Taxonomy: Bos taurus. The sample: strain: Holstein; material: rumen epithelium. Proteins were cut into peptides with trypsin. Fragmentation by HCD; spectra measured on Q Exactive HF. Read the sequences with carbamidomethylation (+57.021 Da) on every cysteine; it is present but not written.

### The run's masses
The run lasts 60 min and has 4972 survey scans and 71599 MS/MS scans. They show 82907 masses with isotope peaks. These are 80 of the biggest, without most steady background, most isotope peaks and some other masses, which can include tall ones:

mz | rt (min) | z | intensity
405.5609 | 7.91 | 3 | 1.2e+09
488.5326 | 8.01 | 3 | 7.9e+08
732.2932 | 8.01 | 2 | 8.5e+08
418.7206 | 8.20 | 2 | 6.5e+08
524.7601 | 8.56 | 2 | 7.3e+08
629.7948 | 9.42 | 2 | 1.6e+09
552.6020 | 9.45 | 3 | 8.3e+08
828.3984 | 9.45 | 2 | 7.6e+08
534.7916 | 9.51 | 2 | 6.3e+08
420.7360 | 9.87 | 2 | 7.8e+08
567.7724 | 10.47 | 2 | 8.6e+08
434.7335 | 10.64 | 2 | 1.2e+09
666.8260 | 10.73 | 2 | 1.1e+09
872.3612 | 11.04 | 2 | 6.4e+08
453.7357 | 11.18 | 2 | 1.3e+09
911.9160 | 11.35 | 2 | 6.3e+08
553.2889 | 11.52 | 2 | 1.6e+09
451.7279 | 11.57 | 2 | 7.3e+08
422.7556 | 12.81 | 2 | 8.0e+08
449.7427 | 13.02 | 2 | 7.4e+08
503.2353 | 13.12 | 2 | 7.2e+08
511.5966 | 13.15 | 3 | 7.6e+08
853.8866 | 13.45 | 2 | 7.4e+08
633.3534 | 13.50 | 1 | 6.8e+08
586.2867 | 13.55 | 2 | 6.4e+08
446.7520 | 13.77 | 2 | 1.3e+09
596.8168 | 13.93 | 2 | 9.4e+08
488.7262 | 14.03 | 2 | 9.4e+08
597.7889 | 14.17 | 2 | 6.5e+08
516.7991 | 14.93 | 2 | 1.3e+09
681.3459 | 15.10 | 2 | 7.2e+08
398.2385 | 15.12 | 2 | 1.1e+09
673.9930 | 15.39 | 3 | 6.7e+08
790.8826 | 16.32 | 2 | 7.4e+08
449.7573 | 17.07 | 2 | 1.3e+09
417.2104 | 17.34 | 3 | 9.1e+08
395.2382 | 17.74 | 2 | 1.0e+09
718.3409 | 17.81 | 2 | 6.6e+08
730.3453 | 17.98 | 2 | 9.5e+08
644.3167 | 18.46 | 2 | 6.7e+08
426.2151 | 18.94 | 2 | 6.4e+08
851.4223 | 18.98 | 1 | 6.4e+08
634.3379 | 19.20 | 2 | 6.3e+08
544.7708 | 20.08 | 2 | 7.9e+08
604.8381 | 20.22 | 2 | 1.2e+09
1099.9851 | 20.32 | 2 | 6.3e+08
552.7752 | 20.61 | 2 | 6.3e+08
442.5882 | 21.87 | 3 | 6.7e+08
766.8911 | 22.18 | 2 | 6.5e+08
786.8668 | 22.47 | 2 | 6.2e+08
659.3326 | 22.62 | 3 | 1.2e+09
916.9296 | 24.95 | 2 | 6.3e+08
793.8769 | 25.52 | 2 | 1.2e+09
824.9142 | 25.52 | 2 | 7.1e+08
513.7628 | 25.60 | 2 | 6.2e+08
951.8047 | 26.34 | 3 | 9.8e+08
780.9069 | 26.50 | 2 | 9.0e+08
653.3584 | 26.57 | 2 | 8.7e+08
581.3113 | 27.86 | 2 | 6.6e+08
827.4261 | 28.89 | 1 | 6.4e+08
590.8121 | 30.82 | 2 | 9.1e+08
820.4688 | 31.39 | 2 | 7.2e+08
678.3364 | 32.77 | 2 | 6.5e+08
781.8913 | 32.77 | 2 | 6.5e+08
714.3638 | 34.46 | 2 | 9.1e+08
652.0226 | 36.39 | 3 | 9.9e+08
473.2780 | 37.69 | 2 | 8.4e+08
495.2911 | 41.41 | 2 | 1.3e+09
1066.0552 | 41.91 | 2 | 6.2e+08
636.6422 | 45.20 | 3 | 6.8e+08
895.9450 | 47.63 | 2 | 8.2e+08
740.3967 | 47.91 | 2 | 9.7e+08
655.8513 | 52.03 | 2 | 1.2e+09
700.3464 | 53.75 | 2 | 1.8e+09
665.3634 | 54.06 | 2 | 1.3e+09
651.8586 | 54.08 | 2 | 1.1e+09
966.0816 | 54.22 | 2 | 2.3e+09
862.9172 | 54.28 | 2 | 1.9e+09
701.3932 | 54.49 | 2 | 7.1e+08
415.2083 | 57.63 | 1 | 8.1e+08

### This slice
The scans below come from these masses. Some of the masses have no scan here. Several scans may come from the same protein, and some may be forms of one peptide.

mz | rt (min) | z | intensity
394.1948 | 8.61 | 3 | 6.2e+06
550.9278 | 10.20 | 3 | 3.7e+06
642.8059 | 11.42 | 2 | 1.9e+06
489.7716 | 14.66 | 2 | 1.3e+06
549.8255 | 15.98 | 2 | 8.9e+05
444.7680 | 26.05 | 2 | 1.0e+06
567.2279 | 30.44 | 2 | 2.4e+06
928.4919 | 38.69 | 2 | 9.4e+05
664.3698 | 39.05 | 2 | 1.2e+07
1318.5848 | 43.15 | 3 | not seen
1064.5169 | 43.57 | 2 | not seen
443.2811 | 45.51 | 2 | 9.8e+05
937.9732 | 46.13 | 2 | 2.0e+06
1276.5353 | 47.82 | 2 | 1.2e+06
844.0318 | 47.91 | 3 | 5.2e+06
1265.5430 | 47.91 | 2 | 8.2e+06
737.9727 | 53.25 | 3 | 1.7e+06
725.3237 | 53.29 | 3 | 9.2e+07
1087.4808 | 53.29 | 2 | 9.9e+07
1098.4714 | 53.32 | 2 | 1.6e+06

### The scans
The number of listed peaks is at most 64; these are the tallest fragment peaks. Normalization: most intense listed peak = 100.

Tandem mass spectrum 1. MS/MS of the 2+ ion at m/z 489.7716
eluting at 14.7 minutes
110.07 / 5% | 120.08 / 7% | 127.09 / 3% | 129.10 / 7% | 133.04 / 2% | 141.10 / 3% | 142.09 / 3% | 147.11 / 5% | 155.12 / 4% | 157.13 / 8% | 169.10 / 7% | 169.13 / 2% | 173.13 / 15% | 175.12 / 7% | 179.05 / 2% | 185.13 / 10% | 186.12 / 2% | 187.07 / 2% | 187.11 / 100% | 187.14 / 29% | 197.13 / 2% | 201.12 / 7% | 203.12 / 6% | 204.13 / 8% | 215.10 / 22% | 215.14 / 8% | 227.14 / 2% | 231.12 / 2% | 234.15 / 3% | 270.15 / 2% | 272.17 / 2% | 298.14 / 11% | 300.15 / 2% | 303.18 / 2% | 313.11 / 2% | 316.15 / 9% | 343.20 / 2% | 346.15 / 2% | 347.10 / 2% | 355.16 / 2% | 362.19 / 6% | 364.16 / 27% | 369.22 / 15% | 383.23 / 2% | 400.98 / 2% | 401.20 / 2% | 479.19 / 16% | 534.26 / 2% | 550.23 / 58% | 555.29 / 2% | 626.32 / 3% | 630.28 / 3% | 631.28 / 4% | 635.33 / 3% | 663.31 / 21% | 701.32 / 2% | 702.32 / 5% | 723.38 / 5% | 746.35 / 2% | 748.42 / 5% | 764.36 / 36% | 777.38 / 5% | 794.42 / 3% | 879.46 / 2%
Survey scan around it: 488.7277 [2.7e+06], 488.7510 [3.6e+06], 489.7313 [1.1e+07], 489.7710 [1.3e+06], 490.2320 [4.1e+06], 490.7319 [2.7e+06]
Potential peptides:
- ALAPAADPPR, 90%
Protein: Isoform 2 of PDZ and LIM domain protein 7 (PDLIM7, Q3SX40-2)
Ions assigned: 157.13 -> a2, 175.12 -> y1, 185.13 -> b2, 272.17 -> y2, 362.19 -> y7++, 369.22 -> y3, 555.29 -> y5, 626.32 -> y6, 723.38 -> y7, 777.38 -> y8-NH3, 794.42 -> y8

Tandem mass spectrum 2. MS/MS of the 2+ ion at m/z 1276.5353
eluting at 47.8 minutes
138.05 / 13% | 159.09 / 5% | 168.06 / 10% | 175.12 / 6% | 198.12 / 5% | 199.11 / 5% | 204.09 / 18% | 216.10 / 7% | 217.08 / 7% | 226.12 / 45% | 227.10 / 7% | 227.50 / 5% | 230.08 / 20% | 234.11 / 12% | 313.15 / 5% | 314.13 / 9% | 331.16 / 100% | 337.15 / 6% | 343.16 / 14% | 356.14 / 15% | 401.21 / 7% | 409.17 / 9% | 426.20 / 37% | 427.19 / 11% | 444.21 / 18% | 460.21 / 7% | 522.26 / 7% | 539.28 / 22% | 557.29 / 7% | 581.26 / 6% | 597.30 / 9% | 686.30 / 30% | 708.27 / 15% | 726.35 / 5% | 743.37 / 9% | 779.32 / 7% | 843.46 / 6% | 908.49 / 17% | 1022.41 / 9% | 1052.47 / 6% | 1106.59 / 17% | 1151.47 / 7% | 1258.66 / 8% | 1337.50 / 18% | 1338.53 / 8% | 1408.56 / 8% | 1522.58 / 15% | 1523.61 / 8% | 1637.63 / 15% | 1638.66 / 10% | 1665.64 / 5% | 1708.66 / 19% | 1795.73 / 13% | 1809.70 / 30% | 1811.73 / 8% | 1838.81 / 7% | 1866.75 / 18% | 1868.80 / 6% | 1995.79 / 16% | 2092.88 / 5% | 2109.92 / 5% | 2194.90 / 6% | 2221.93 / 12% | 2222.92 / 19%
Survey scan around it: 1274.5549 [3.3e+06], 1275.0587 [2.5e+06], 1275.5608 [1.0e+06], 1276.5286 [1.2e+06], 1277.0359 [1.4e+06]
Potential peptides:
- DNLTLWTADNAGEEGGEAPEEPQS, carrying a sodium ion in place of a proton (+21.982 Da) at an undetermined site, 90%
Protein: 14-3-3 protein sigma (SFN, Q0VC36)
Ions assigned: 159.09 -> immonium W, 198.12 -> internal-PQ-CO, 199.11 -> internal-PE-CO, 216.10 -> y2-H2O, 217.08 -> y2-NH3, 226.12 -> internal-PQ, 227.10 -> internal-PE, 230.08 -> b2, 234.11 -> y2, 313.15 -> y3-H2O, 314.13 -> y3-NH3, 331.16 -> y3, 343.16 -> b3, 356.14 -> internal-PEE, 426.20 -> b4-H2O, 427.19 -> b4-NH3, 444.21 -> b4, 460.21 -> y4, 539.28 -> b5-H2O, 557.29 -> b5, 581.26 -> internal-PEEPQ, 686.30 -> y6, 726.35 -> b6-NH3, 743.37 -> b6, 1337.50 -> y13, 1408.56 -> y14, 1522.58 -> y15, 1637.63 -> y16, 1708.66 -> y17, 1795.73 -> b17, 1809.70 -> y18, 1866.75 -> b18, 1995.79 -> y19, 2092.88 -> b20, 2221.93 -> b21, 2222.92 -> b21 isotope

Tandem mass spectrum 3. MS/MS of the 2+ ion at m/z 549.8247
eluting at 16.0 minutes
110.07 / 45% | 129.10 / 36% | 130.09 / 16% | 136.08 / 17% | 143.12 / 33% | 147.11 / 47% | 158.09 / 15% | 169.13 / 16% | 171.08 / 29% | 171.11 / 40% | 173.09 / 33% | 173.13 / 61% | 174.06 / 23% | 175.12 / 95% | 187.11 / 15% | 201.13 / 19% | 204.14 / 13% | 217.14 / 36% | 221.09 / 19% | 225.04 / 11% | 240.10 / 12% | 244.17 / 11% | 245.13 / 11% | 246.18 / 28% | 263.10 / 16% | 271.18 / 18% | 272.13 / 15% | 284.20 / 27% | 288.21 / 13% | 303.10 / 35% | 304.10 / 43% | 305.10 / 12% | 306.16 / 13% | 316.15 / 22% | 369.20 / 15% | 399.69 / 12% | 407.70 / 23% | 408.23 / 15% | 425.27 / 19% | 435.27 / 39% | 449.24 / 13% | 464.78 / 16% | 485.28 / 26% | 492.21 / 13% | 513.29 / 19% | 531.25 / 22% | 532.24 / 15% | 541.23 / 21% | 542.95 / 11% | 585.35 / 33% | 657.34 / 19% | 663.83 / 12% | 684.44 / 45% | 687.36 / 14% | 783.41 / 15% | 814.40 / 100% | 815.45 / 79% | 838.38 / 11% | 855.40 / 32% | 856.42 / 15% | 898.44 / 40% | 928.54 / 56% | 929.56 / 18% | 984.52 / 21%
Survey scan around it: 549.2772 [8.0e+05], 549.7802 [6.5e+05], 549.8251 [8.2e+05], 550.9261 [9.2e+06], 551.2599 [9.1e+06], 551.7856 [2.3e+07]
Potential peptides:
- AVIMVQRPGK, 95%
Protein: Laminin subunit beta-1 (LAMB1, F1MNT4)
Ions assigned: 129.10 -> y1-H2O, 130.09 -> y1-NH3, 143.12 -> a2, 147.11 -> y1, 171.11 -> b2, 187.11 -> y2-NH3, 204.14 -> y2, 284.20 -> b3, 408.23 -> y7++, 464.78 -> y8++, 585.35 -> y5, 815.45 -> y7, 928.54 -> y8

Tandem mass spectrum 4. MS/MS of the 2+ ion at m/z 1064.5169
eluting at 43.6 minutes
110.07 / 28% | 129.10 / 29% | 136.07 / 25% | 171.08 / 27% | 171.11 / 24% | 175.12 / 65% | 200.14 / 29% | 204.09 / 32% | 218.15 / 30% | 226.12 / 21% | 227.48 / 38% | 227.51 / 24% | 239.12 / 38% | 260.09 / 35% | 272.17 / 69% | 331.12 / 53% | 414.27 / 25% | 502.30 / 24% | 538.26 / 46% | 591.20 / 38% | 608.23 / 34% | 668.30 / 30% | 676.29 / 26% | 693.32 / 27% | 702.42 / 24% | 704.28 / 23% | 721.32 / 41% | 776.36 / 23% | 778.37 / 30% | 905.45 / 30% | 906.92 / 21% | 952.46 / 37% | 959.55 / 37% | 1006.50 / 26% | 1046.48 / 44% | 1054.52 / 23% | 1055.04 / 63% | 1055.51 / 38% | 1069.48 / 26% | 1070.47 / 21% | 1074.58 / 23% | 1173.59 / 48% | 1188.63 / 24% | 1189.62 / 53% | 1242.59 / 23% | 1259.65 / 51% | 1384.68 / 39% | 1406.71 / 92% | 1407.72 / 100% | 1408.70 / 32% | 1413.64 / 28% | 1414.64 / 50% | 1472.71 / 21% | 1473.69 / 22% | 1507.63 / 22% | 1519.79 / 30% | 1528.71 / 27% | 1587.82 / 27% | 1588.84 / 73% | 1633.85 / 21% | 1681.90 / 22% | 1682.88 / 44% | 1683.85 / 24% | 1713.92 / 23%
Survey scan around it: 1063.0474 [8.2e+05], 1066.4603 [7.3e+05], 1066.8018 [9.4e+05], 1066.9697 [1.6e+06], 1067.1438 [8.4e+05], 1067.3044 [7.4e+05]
Potential peptides:
- SDGAYNIFANDKESIGNLAK at M+1, 99%
Protein: Nidogen-1 (NID1, A6QNS6)
Ions assigned: 129.10 -> y1-H2O, 136.07 -> immonium Y, 200.14 -> y2-H2O, 218.15 -> y2, 260.09 -> b3, 331.12 -> b4, 502.30 -> y5, 538.26 -> internal-YNIF, 591.20 -> b6-NH3, 608.23 -> b6, 693.32 -> a7, 702.42 -> y7, 704.28 -> b7-NH3, 721.32 -> b7, 959.55 -> y9, 1055.51 -> precursor-NH3++, 1074.58 -> y10, 1188.63 -> y11, 1259.65 -> y12, 1406.71 -> y13, 1407.72 -> y13 isotope, 1519.79 -> y14, 1633.85 -> y15

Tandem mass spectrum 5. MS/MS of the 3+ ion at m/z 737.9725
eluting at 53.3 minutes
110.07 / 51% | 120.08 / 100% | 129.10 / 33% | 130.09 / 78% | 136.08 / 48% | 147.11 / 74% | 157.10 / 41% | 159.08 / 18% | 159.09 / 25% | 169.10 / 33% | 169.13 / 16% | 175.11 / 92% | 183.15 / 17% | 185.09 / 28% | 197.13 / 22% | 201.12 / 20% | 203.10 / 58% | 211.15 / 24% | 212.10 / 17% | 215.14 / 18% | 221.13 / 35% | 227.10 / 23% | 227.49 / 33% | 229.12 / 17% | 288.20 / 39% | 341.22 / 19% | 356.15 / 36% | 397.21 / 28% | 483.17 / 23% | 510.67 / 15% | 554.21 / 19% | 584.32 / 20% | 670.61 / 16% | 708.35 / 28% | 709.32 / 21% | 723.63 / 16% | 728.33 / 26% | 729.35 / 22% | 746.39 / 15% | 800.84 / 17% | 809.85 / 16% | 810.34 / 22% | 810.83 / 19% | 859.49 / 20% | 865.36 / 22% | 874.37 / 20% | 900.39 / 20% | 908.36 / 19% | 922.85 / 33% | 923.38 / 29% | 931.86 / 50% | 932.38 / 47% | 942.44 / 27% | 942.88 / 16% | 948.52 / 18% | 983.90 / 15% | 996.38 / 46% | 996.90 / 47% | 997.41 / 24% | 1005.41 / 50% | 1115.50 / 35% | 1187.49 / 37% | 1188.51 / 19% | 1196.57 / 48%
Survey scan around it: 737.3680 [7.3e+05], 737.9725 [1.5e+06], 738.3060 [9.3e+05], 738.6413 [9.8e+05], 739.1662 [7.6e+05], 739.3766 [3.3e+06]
Potential peptides:
- TTFDEAMADLHTLSEDSYK and a calcium ion in place of two protons (+37.947 Da), position not fixed by the fragments, 40%
Protein: 14-3-3 protein sigma (SFN, Q0VC36), if the peptide is right
Ions assigned: 110.07 -> immonium H, 120.08 -> immonium F, 129.10 -> y1-H2O, 130.09 -> y1-NH3, 136.08 -> immonium Y, 147.11 -> y1, 175.11 -> a2, 185.09 -> b2-H2O, 197.13 -> internal-TL-H2O, 201.12 -> internal-LS, 203.10 -> b2, 215.14 -> internal-TL, 356.15 -> y6-NH3++, 397.21 -> y3, 670.61 -> y17+++, 800.84 -> y14-H2O++, 809.85 -> y14++, 810.34 -> y14++ isotope, 865.36 -> y15-H2O++, 874.37 -> y15++, 908.36 -> b16++, 931.86 -> y16++, 942.44 -> y8, 942.88 -> b17-H2O++, 996.90 -> y17-NH3++, 1005.41 -> y17++

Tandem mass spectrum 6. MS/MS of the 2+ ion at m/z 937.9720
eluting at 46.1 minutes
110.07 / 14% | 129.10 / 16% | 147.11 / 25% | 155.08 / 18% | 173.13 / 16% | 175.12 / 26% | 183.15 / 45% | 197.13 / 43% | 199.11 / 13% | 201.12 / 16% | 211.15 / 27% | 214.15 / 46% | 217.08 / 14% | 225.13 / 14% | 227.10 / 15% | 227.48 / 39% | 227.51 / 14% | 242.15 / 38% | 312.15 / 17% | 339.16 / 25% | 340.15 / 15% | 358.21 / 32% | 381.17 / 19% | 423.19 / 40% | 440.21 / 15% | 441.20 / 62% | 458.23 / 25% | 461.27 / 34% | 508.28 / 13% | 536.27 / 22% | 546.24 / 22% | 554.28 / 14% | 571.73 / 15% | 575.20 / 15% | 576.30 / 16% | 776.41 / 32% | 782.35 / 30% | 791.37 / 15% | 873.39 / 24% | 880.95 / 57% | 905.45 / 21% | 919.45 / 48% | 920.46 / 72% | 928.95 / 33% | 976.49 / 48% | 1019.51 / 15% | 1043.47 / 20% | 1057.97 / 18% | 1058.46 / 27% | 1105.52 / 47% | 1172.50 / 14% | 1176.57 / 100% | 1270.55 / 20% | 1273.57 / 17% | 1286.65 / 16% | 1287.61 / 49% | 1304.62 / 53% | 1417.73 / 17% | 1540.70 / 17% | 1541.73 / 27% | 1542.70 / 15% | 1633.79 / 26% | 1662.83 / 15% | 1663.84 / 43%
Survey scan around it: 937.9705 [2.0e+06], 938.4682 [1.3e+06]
Potential peptides:
- QLDTLQAEAESLDNTVK, 99%
Protein: Laminin subunit beta-1 (LAMB1, F1MNT4)
Ions assigned: 129.10 -> y1-H2O, 147.11 -> y1, 173.13 -> internal-SL-CO, 201.12 -> internal-SL, 214.15 -> a2, 217.08 -> internal-DT, 225.13 -> b2-NH3, 242.15 -> b2, 339.16 -> b3-H2O, 340.15 -> b3-NH3, 440.21 -> b4-H2O, 441.20 -> b4-NH3, 458.23 -> b4, 461.27 -> y4, 554.28 -> b5-NH3, 576.30 -> y5, 776.41 -> y7, 905.45 -> y8, 928.95 -> precursor-H2O++, 976.49 -> y9, 1105.52 -> y10, 1176.57 -> y11, 1287.61 -> y12-NH3, 1304.62 -> y12, 1417.73 -> y13, 1633.79 -> y15

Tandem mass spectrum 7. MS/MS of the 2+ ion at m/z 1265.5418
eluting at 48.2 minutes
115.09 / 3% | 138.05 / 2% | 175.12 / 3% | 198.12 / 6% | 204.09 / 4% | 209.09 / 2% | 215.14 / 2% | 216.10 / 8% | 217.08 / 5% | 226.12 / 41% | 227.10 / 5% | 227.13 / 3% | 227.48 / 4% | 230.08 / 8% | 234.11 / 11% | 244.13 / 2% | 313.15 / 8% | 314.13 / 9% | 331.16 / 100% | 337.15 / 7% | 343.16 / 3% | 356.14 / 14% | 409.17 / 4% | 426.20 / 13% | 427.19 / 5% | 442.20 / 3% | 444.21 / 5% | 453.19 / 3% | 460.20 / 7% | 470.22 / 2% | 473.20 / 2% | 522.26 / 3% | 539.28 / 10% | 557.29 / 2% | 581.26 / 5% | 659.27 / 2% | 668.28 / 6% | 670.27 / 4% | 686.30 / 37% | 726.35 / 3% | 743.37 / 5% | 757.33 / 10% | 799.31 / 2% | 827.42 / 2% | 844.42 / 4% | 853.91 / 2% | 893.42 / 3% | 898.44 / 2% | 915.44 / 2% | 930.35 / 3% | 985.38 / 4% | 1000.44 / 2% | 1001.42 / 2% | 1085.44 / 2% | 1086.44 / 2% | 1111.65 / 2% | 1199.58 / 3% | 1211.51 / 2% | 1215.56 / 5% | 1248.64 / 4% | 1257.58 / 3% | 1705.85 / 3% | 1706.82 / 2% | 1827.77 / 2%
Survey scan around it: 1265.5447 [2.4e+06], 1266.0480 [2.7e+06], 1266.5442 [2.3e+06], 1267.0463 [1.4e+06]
Compared with scan 2, the neutral mass is about 21.99 Da lighter. Recurring here: scan 2's b3, b4, b5, b6, y2, y3, y4 and y6.
Potential peptides:
- DNLTLWTADNAGEEGGEAPEEPQS, 99%
Protein: 14-3-3 protein sigma (SFN, Q0VC36)
Ions assigned: 198.12 -> internal-PQ-CO, 209.09 -> internal-PE-H2O, 215.14 -> internal-LT, 216.10 -> y2-H2O, 217.08 -> y2-NH3, 226.12 -> internal-PQ, 227.10 -> internal-PE, 230.08 -> b2, 234.11 -> y2, 313.15 -> y3-H2O, 314.13 -> y3-NH3, 331.16 -> y3, 343.16 -> b3, 356.14 -> internal-PEE, 426.20 -> b4-H2O, 442.20 -> y4-H2O, 444.21 -> b4, 453.19 -> internal-PEEP, 460.20 -> y4, 539.28 -> b5-H2O, 557.29 -> b5, 581.26 -> internal-PEEPQ, 668.28 -> y6-H2O, 686.30 -> y6, 726.35 -> b6-NH3, 743.37 -> b6, 757.33 -> y7, 844.42 -> b7, 898.44 -> b8-NH3, 915.44 -> b8, 1000.44 -> y10, 1215.56 -> b11, 1827.77 -> b18-NH3

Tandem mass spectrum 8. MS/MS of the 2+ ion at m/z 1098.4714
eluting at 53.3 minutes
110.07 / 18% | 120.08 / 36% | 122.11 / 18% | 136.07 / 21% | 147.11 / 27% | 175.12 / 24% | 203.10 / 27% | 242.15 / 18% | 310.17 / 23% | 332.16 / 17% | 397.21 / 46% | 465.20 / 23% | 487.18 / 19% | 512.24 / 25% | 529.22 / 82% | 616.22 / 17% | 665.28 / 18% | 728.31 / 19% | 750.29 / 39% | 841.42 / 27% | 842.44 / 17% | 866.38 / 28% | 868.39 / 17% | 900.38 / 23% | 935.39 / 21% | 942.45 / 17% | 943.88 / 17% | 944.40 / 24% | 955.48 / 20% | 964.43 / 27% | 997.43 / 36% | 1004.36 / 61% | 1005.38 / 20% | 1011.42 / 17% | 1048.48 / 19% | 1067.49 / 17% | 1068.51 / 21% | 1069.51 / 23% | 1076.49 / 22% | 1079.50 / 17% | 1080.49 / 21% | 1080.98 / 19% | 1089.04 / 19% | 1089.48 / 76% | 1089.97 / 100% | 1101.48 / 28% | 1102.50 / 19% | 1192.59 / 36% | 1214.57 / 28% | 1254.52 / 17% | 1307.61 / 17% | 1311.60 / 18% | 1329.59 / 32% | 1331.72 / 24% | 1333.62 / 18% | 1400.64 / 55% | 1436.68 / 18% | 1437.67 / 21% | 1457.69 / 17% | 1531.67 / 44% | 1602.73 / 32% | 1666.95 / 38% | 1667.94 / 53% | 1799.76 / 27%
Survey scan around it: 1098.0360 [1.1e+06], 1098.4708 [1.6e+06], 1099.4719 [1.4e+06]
Potential peptides:
- TTFDEAMADLHTLSEDSYK and a sodium ion in place of a proton (+21.982 Da), position not fixed by the fragments, 90%
Protein: 14-3-3 protein sigma (SFN, Q0VC36)
Ions assigned: 110.07 -> immonium H, 120.08 -> immonium F, 136.07 -> immonium Y, 147.11 -> y1, 203.10 -> b2, 310.17 -> y2, 332.16 -> b3-H2O, 397.21 -> y3, 465.20 -> b4, 512.24 -> y4, 665.28 -> b6, 728.31 -> y6, 866.38 -> y15++, 900.38 -> b16++, 942.45 -> y8, 943.88 -> b17++, 997.43 -> y17++, 1004.36 -> b9, 1079.50 -> y9, 1080.49 -> y9 isotope, 1089.48 -> precursor-H2O++, 1089.97 -> precursor-NH3++, 1192.59 -> y10, 1254.52 -> b11, 1311.60 -> y11-H2O, 1329.59 -> y11, 1400.64 -> y12, 1531.67 -> y13, 1602.73 -> y14, 1799.76 -> b16

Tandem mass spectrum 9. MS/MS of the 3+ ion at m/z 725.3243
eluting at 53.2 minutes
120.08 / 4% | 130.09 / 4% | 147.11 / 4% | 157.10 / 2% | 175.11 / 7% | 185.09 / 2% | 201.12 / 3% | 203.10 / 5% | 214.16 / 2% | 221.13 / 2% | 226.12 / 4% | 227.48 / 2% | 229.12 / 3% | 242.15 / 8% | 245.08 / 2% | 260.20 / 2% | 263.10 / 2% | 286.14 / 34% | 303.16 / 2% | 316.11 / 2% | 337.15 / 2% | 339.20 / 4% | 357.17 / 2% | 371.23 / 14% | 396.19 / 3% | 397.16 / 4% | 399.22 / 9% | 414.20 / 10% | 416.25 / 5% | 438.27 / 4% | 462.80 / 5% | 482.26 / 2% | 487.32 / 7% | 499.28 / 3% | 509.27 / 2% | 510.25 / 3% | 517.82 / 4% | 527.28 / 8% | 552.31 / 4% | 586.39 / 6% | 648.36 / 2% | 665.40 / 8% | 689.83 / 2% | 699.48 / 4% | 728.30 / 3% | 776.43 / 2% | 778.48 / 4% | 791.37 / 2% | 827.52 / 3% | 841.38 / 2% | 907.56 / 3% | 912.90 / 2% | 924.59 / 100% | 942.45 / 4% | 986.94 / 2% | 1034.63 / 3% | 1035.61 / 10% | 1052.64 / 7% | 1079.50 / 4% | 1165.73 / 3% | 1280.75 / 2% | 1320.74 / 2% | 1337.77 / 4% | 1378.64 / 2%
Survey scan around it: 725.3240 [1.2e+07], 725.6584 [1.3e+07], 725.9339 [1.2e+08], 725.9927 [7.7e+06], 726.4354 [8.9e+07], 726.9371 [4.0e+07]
Relative to scan 8, this peptide measures about 21.98 Da lighter. Recurring here: that scan's b2, y1, y6, y8 and y9. Moved by the same mass: that scan's y12 to 1378.64.
Potential peptides:
- TTFDEAMADLHTLSEDSYK, 90%
Protein: 14-3-3 protein sigma (SFN, Q0VC36)
Ions assigned: 120.08 -> immonium F, 130.09 -> y1-NH3, 147.11 -> y1, 175.11 -> a2, 185.09 -> b2-H2O, 203.10 -> b2, 689.83 -> y12++, 728.30 -> y6, 841.38 -> y7, 912.90 -> y16++, 942.45 -> y8, 1079.50 -> y9, 1378.64 -> y12
Probable second peptide in the scan: IGDLQPQIVNLLK (2+), giving 260.20 -> y2, 286.14 -> b3, 399.22 -> b4, 487.32 -> y4, 527.28 -> b5, 586.39 -> y5, 699.48 -> y6, 924.59 -> y8, 1052.64 -> y9, 1165.73 -> y10, 1280.75 -> y11, 1337.77 -> y12

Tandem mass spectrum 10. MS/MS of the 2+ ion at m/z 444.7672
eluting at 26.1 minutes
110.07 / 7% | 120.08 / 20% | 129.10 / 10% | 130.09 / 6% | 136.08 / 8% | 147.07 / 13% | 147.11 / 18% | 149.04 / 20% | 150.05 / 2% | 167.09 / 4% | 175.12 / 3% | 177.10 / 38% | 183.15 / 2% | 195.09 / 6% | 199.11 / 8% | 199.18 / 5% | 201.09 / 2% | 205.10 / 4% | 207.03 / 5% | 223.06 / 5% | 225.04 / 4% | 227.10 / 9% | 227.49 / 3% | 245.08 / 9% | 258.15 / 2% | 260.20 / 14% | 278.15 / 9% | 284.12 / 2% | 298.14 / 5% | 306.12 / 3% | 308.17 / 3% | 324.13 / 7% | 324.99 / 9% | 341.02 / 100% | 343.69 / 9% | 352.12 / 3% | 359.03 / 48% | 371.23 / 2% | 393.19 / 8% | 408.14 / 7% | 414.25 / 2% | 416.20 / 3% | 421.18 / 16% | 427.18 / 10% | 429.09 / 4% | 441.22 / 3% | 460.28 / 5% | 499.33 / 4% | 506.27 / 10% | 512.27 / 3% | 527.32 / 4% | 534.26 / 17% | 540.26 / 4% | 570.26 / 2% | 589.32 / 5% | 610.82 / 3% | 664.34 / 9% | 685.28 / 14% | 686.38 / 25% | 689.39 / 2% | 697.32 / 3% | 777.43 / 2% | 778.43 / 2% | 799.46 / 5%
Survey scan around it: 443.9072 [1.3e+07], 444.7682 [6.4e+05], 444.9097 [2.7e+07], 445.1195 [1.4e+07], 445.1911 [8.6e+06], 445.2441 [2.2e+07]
Potential peptides: not identified

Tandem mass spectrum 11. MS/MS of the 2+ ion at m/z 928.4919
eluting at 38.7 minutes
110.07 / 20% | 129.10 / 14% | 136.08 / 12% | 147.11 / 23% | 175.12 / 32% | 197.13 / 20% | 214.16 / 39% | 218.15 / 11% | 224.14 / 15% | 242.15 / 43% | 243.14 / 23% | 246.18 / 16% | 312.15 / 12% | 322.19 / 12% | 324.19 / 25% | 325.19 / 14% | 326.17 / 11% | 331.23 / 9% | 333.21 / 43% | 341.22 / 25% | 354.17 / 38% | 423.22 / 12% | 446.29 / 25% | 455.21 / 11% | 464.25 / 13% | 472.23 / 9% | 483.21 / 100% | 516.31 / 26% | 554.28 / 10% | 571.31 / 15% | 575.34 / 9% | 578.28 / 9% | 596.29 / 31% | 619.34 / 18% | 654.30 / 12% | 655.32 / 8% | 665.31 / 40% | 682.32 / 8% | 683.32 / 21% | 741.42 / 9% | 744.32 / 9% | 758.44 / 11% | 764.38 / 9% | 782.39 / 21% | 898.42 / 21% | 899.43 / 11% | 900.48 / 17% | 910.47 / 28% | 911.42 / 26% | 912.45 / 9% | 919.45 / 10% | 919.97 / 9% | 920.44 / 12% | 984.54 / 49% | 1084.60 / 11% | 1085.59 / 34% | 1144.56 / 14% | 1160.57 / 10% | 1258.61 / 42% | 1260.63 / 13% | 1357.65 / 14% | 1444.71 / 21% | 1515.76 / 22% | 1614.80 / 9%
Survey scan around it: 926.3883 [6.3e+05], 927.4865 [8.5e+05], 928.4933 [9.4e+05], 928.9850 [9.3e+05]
Potential peptides:
- QLVASVNCPELEGQIAK, 90%
Protein: Nesprin-2 (SYNE2, F1MF78)
Ions assigned: 129.10 -> y1-H2O, 147.11 -> y1, 214.16 -> a2, 218.15 -> y2, 224.14 -> b2-H2O, 242.15 -> b2, 324.19 -> b3-NH3, 331.23 -> y3, 341.22 -> b3, 516.31 -> y5, 654.30 -> internal-PELEGQ, 741.42 -> y7-NH3, 758.44 -> y7, 919.97 -> precursor-NH3++, 984.54 -> y9, 1144.56 -> y10, 1258.61 -> y11, 1357.65 -> y12, 1444.71 -> y13, 1515.76 -> y14, 1614.80 -> y15

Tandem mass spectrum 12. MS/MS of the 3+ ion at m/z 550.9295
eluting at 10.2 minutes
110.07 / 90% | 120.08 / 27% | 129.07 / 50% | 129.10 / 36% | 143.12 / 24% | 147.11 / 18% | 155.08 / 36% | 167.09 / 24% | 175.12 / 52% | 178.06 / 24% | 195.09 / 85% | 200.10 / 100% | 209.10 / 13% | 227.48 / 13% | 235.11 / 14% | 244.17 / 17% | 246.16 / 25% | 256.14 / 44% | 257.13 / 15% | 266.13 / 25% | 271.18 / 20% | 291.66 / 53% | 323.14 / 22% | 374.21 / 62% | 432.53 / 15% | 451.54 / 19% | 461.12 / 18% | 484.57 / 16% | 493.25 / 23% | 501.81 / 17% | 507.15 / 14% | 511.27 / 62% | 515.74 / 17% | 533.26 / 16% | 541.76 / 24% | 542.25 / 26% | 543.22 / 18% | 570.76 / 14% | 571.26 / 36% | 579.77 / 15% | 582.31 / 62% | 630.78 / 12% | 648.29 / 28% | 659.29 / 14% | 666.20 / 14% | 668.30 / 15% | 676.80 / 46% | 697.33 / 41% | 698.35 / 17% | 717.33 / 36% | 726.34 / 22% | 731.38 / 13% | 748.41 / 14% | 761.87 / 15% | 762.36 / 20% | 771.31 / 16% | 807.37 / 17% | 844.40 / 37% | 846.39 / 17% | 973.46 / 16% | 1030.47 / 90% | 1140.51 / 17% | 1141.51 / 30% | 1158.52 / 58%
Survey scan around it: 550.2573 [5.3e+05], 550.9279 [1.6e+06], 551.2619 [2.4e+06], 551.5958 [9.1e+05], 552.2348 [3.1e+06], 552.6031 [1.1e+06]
Potential peptides:
- GAAVGHQGEFDAHQAR, 99%
Protein: Endoplasmic reticulum metallopeptidase 1 (ERMP1, F1MI95)
Ions assigned: 110.07 -> immonium H, 120.08 -> immonium F, 129.07 -> b2, 167.09 -> internal-GH-CO, 175.12 -> y1, 195.09 -> internal-GH, 200.10 -> b3, 209.10 -> internal-AH, 246.16 -> y2, 256.14 -> y4++, 266.13 -> internal-HQ, 291.66 -> y5++, 323.14 -> internal-GHQ, 374.21 -> y3, 484.57 -> y13+++, 493.25 -> b6, 511.27 -> y4, 515.74 -> y9++, 570.76 -> b12++, 571.26 -> y10-NH3++, 579.77 -> y10++, 582.31 -> y5, 630.78 -> b13-NH3++, 648.29 -> y11++, 668.30 -> y12-NH3++, 676.80 -> y12++, 697.33 -> y6, 717.33 -> y13-H2O++, 726.34 -> y13++, 761.87 -> y14++, 807.37 -> b9, 844.40 -> y7, 973.46 -> y8, 1030.47 -> y9, 1140.51 -> b12, 1141.51 -> y10-NH3, 1158.52 -> y10

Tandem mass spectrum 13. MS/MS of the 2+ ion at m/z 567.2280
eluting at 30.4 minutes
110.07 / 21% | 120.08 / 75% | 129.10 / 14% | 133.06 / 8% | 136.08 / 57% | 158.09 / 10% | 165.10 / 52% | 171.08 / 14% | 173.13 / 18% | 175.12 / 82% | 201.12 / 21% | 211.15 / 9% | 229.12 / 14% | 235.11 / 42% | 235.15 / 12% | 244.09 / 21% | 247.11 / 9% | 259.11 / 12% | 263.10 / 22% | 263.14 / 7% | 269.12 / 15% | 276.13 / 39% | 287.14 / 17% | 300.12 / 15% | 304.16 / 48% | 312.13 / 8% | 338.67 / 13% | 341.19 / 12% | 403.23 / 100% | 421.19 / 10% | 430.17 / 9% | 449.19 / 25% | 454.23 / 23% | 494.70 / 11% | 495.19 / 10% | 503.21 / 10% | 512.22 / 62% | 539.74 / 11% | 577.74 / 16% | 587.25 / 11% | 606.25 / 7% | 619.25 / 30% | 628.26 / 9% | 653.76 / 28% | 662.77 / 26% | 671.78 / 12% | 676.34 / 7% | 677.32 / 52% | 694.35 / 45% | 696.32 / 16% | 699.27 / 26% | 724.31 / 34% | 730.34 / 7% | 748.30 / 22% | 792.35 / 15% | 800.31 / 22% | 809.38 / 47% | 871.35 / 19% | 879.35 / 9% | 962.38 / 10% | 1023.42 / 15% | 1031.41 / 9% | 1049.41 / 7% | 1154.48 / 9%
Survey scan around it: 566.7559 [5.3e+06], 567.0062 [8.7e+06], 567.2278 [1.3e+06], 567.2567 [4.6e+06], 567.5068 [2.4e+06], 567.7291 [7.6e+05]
Potential peptides:
- DFATGFCCR, 99%
Protein: Nidogen-1 (NID1, A6QNS6)
Ions assigned: 120.08 -> immonium F, 158.09 -> y1-NH3, 175.12 -> y1, 235.11 -> a2, 263.10 -> b2, 495.19 -> y3, 699.27 -> y5, 800.31 -> y6, 871.35 -> y7

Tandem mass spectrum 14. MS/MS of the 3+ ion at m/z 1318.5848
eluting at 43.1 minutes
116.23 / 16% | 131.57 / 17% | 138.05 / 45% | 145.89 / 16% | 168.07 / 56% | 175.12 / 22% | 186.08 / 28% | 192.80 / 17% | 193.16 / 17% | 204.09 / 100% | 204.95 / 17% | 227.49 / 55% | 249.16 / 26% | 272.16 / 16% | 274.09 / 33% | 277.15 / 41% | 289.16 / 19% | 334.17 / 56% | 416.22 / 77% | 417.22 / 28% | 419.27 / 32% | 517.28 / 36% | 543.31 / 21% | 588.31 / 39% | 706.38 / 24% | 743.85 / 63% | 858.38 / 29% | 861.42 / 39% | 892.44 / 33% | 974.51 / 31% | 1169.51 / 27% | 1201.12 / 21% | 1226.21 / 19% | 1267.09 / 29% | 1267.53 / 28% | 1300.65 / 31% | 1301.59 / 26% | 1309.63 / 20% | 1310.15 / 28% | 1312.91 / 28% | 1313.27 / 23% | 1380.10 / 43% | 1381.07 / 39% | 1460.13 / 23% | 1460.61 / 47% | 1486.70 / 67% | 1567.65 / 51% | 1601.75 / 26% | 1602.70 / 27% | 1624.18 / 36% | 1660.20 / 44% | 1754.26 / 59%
Potential peptides:
- LYGITSALSQCPEGHNYCSVNN(+0.98)GGCTHLCLATPGSR at M+1, 90%
Protein: Nidogen-1 (NID1, A6QNS6)
Ions assigned: 175.12 -> y1, 249.16 -> a2, 277.15 -> b2, 334.17 -> b3, 416.22 -> y4, 517.28 -> y5, 588.31 -> y6, 706.38 -> b7, 743.85 -> y14++, 858.38 -> y16++, 861.42 -> y8, 974.51 -> y9, 1226.21 -> y34+++, 1380.10 -> y25++, 1460.13 -> y26++, 1486.70 -> y14, 1567.65 -> y28++, 1624.18 -> y29++

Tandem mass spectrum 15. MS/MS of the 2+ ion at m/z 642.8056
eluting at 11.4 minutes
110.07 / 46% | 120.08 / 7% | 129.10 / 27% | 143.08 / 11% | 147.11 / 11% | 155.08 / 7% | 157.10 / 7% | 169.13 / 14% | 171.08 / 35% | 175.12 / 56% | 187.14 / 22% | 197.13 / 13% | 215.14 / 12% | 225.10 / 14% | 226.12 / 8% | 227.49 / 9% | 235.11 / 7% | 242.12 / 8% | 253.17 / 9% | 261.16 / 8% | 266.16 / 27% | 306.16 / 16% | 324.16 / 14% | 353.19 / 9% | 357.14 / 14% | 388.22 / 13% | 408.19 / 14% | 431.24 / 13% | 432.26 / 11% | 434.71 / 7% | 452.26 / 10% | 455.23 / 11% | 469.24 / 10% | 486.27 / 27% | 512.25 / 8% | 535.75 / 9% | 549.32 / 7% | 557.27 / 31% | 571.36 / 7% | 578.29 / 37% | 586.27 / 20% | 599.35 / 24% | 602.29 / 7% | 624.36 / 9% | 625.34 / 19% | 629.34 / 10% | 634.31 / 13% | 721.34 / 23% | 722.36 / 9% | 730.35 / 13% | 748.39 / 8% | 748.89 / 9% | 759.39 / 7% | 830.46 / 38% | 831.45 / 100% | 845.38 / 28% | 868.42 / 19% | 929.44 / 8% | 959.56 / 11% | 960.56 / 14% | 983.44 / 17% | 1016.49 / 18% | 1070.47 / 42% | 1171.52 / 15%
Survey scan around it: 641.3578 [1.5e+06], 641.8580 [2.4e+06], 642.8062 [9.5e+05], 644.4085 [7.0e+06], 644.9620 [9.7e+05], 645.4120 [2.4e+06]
Potential peptides:
- ITSDFSSDKER, 99%
Protein: Nesprin-2 (SYNE2, F1MF78)
Ions assigned: 120.08 -> immonium F, 175.12 -> y1, 187.14 -> a2, 197.13 -> b2-H2O, 215.14 -> b2, 432.26 -> y3, 434.71 -> y7++, 535.75 -> y9++, 586.27 -> y10++, 634.31 -> y5, 721.34 -> y6, 868.42 -> y7, 983.44 -> y8, 1070.47 -> y9, 1171.52 -> y10

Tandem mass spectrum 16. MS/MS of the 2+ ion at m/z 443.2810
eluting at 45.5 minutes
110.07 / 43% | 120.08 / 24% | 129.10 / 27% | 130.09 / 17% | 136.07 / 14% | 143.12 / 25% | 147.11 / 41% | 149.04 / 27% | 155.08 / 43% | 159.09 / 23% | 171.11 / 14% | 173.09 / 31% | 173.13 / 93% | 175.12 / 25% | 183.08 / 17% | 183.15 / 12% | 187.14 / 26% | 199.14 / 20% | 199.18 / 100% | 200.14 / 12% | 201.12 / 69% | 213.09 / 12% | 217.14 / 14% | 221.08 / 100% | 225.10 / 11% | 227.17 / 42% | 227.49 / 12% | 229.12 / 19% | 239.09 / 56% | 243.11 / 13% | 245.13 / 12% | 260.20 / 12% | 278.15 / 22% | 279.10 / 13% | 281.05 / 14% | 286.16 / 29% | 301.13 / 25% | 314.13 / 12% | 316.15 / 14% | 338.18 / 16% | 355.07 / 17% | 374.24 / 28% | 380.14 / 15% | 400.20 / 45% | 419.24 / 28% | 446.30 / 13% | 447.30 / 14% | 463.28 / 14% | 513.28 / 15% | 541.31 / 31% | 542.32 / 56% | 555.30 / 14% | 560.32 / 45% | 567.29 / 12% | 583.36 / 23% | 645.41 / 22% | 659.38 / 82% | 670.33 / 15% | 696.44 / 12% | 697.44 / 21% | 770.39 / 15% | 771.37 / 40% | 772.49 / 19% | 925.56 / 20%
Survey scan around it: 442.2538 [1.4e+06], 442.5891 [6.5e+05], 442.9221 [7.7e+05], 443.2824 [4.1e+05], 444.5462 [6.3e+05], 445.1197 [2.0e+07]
Potential peptides:
- LLVWNIK, 99%
Protein: Nesprin-2 (SYNE2, F1MF78)
Ions assigned: 129.10 -> y1-H2O, 130.09 -> y1-NH3, 147.11 -> y1, 159.09 -> immonium W, 199.18 -> a2, 227.17 -> b2, 260.20 -> y2, 374.24 -> y3, 400.20 -> internal-VWN, 513.28 -> internal-LVWN, 560.32 -> y4, 659.38 -> y5, 772.49 -> y6

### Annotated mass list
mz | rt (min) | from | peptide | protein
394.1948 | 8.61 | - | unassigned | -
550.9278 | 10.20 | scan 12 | GAAVGHQGEFDAHQAR | ERMP1
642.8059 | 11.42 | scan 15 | ITSDFSSDKER | SYNE2
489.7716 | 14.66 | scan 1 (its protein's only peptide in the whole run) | ALAPAADPPR | PDLIM7 (rests on one peptide)
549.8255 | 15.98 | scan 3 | AVIMVQRPGK | LAMB1
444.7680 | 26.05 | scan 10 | unassigned | -
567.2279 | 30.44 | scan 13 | DFATGFCCR | NID1
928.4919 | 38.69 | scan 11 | QLVASVNCPELEGQIAK | SYNE2
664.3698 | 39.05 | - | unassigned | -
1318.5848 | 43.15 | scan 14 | LYGITSALSQCPEGHNYCSVNN(+0.98)GGCTHLCLATPGSR at M+1 | NID1
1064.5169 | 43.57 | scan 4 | SDGAYNIFANDKESIGNLAK at M+1 | NID1
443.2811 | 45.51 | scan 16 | LLVWNIK | SYNE2
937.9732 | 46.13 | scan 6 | QLDTLQAEAESLDNTVK | LAMB1
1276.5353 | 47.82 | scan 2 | DNLTLWTADNAGEEGGEAPEEPQS with a sodium ion in place of a proton (+21.982 Da) (unlocalised) | SFN
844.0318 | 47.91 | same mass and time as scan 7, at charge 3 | DNLTLWTADNAGEEGGEAPEEPQS | SFN
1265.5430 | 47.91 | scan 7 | DNLTLWTADNAGEEGGEAPEEPQS | SFN
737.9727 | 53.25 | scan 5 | TTFDEAMADLHTLSEDSYK plus a calcium ion in place of two protons (+37.947 Da), site not determined (only a guess) | SFN, if the peptide is right
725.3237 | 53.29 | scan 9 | TTFDEAMADLHTLSEDSYK | SFN
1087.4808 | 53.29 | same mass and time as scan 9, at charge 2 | TTFDEAMADLHTLSEDSYK | SFN
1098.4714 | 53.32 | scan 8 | TTFDEAMADLHTLSEDSYK plus a sodium ion in place of a proton (+21.982 Da), site not determined | SFN

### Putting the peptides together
- Scans 2, 7, 8 and 9: 2 peptides of 14-3-3 protein sigma (SFN, Q0VC36). These scans cover residues 196-214 and 225-248 of its 248 residues. Scan 5 may belong here too.
- Scans 3 and 6: 2 peptides of Laminin subunit beta-1 (LAMB1, F1MNT4). These scans cover residues 627-636 and 1284-1300 of its 1786 residues.
- Scans 4, 13 and 14: 3 peptides of Nidogen-1 (NID1, A6QNS6). These scans cover residues 232-251, 402-410 and 1189-1224 of its 1241 residues.
- Scans 11, 15 and 16: 3 peptides of Nesprin-2 (SYNE2, F1MF78). These scans cover residues 502-508, 1144-1154 and 4909-4925 of its 6920 residues.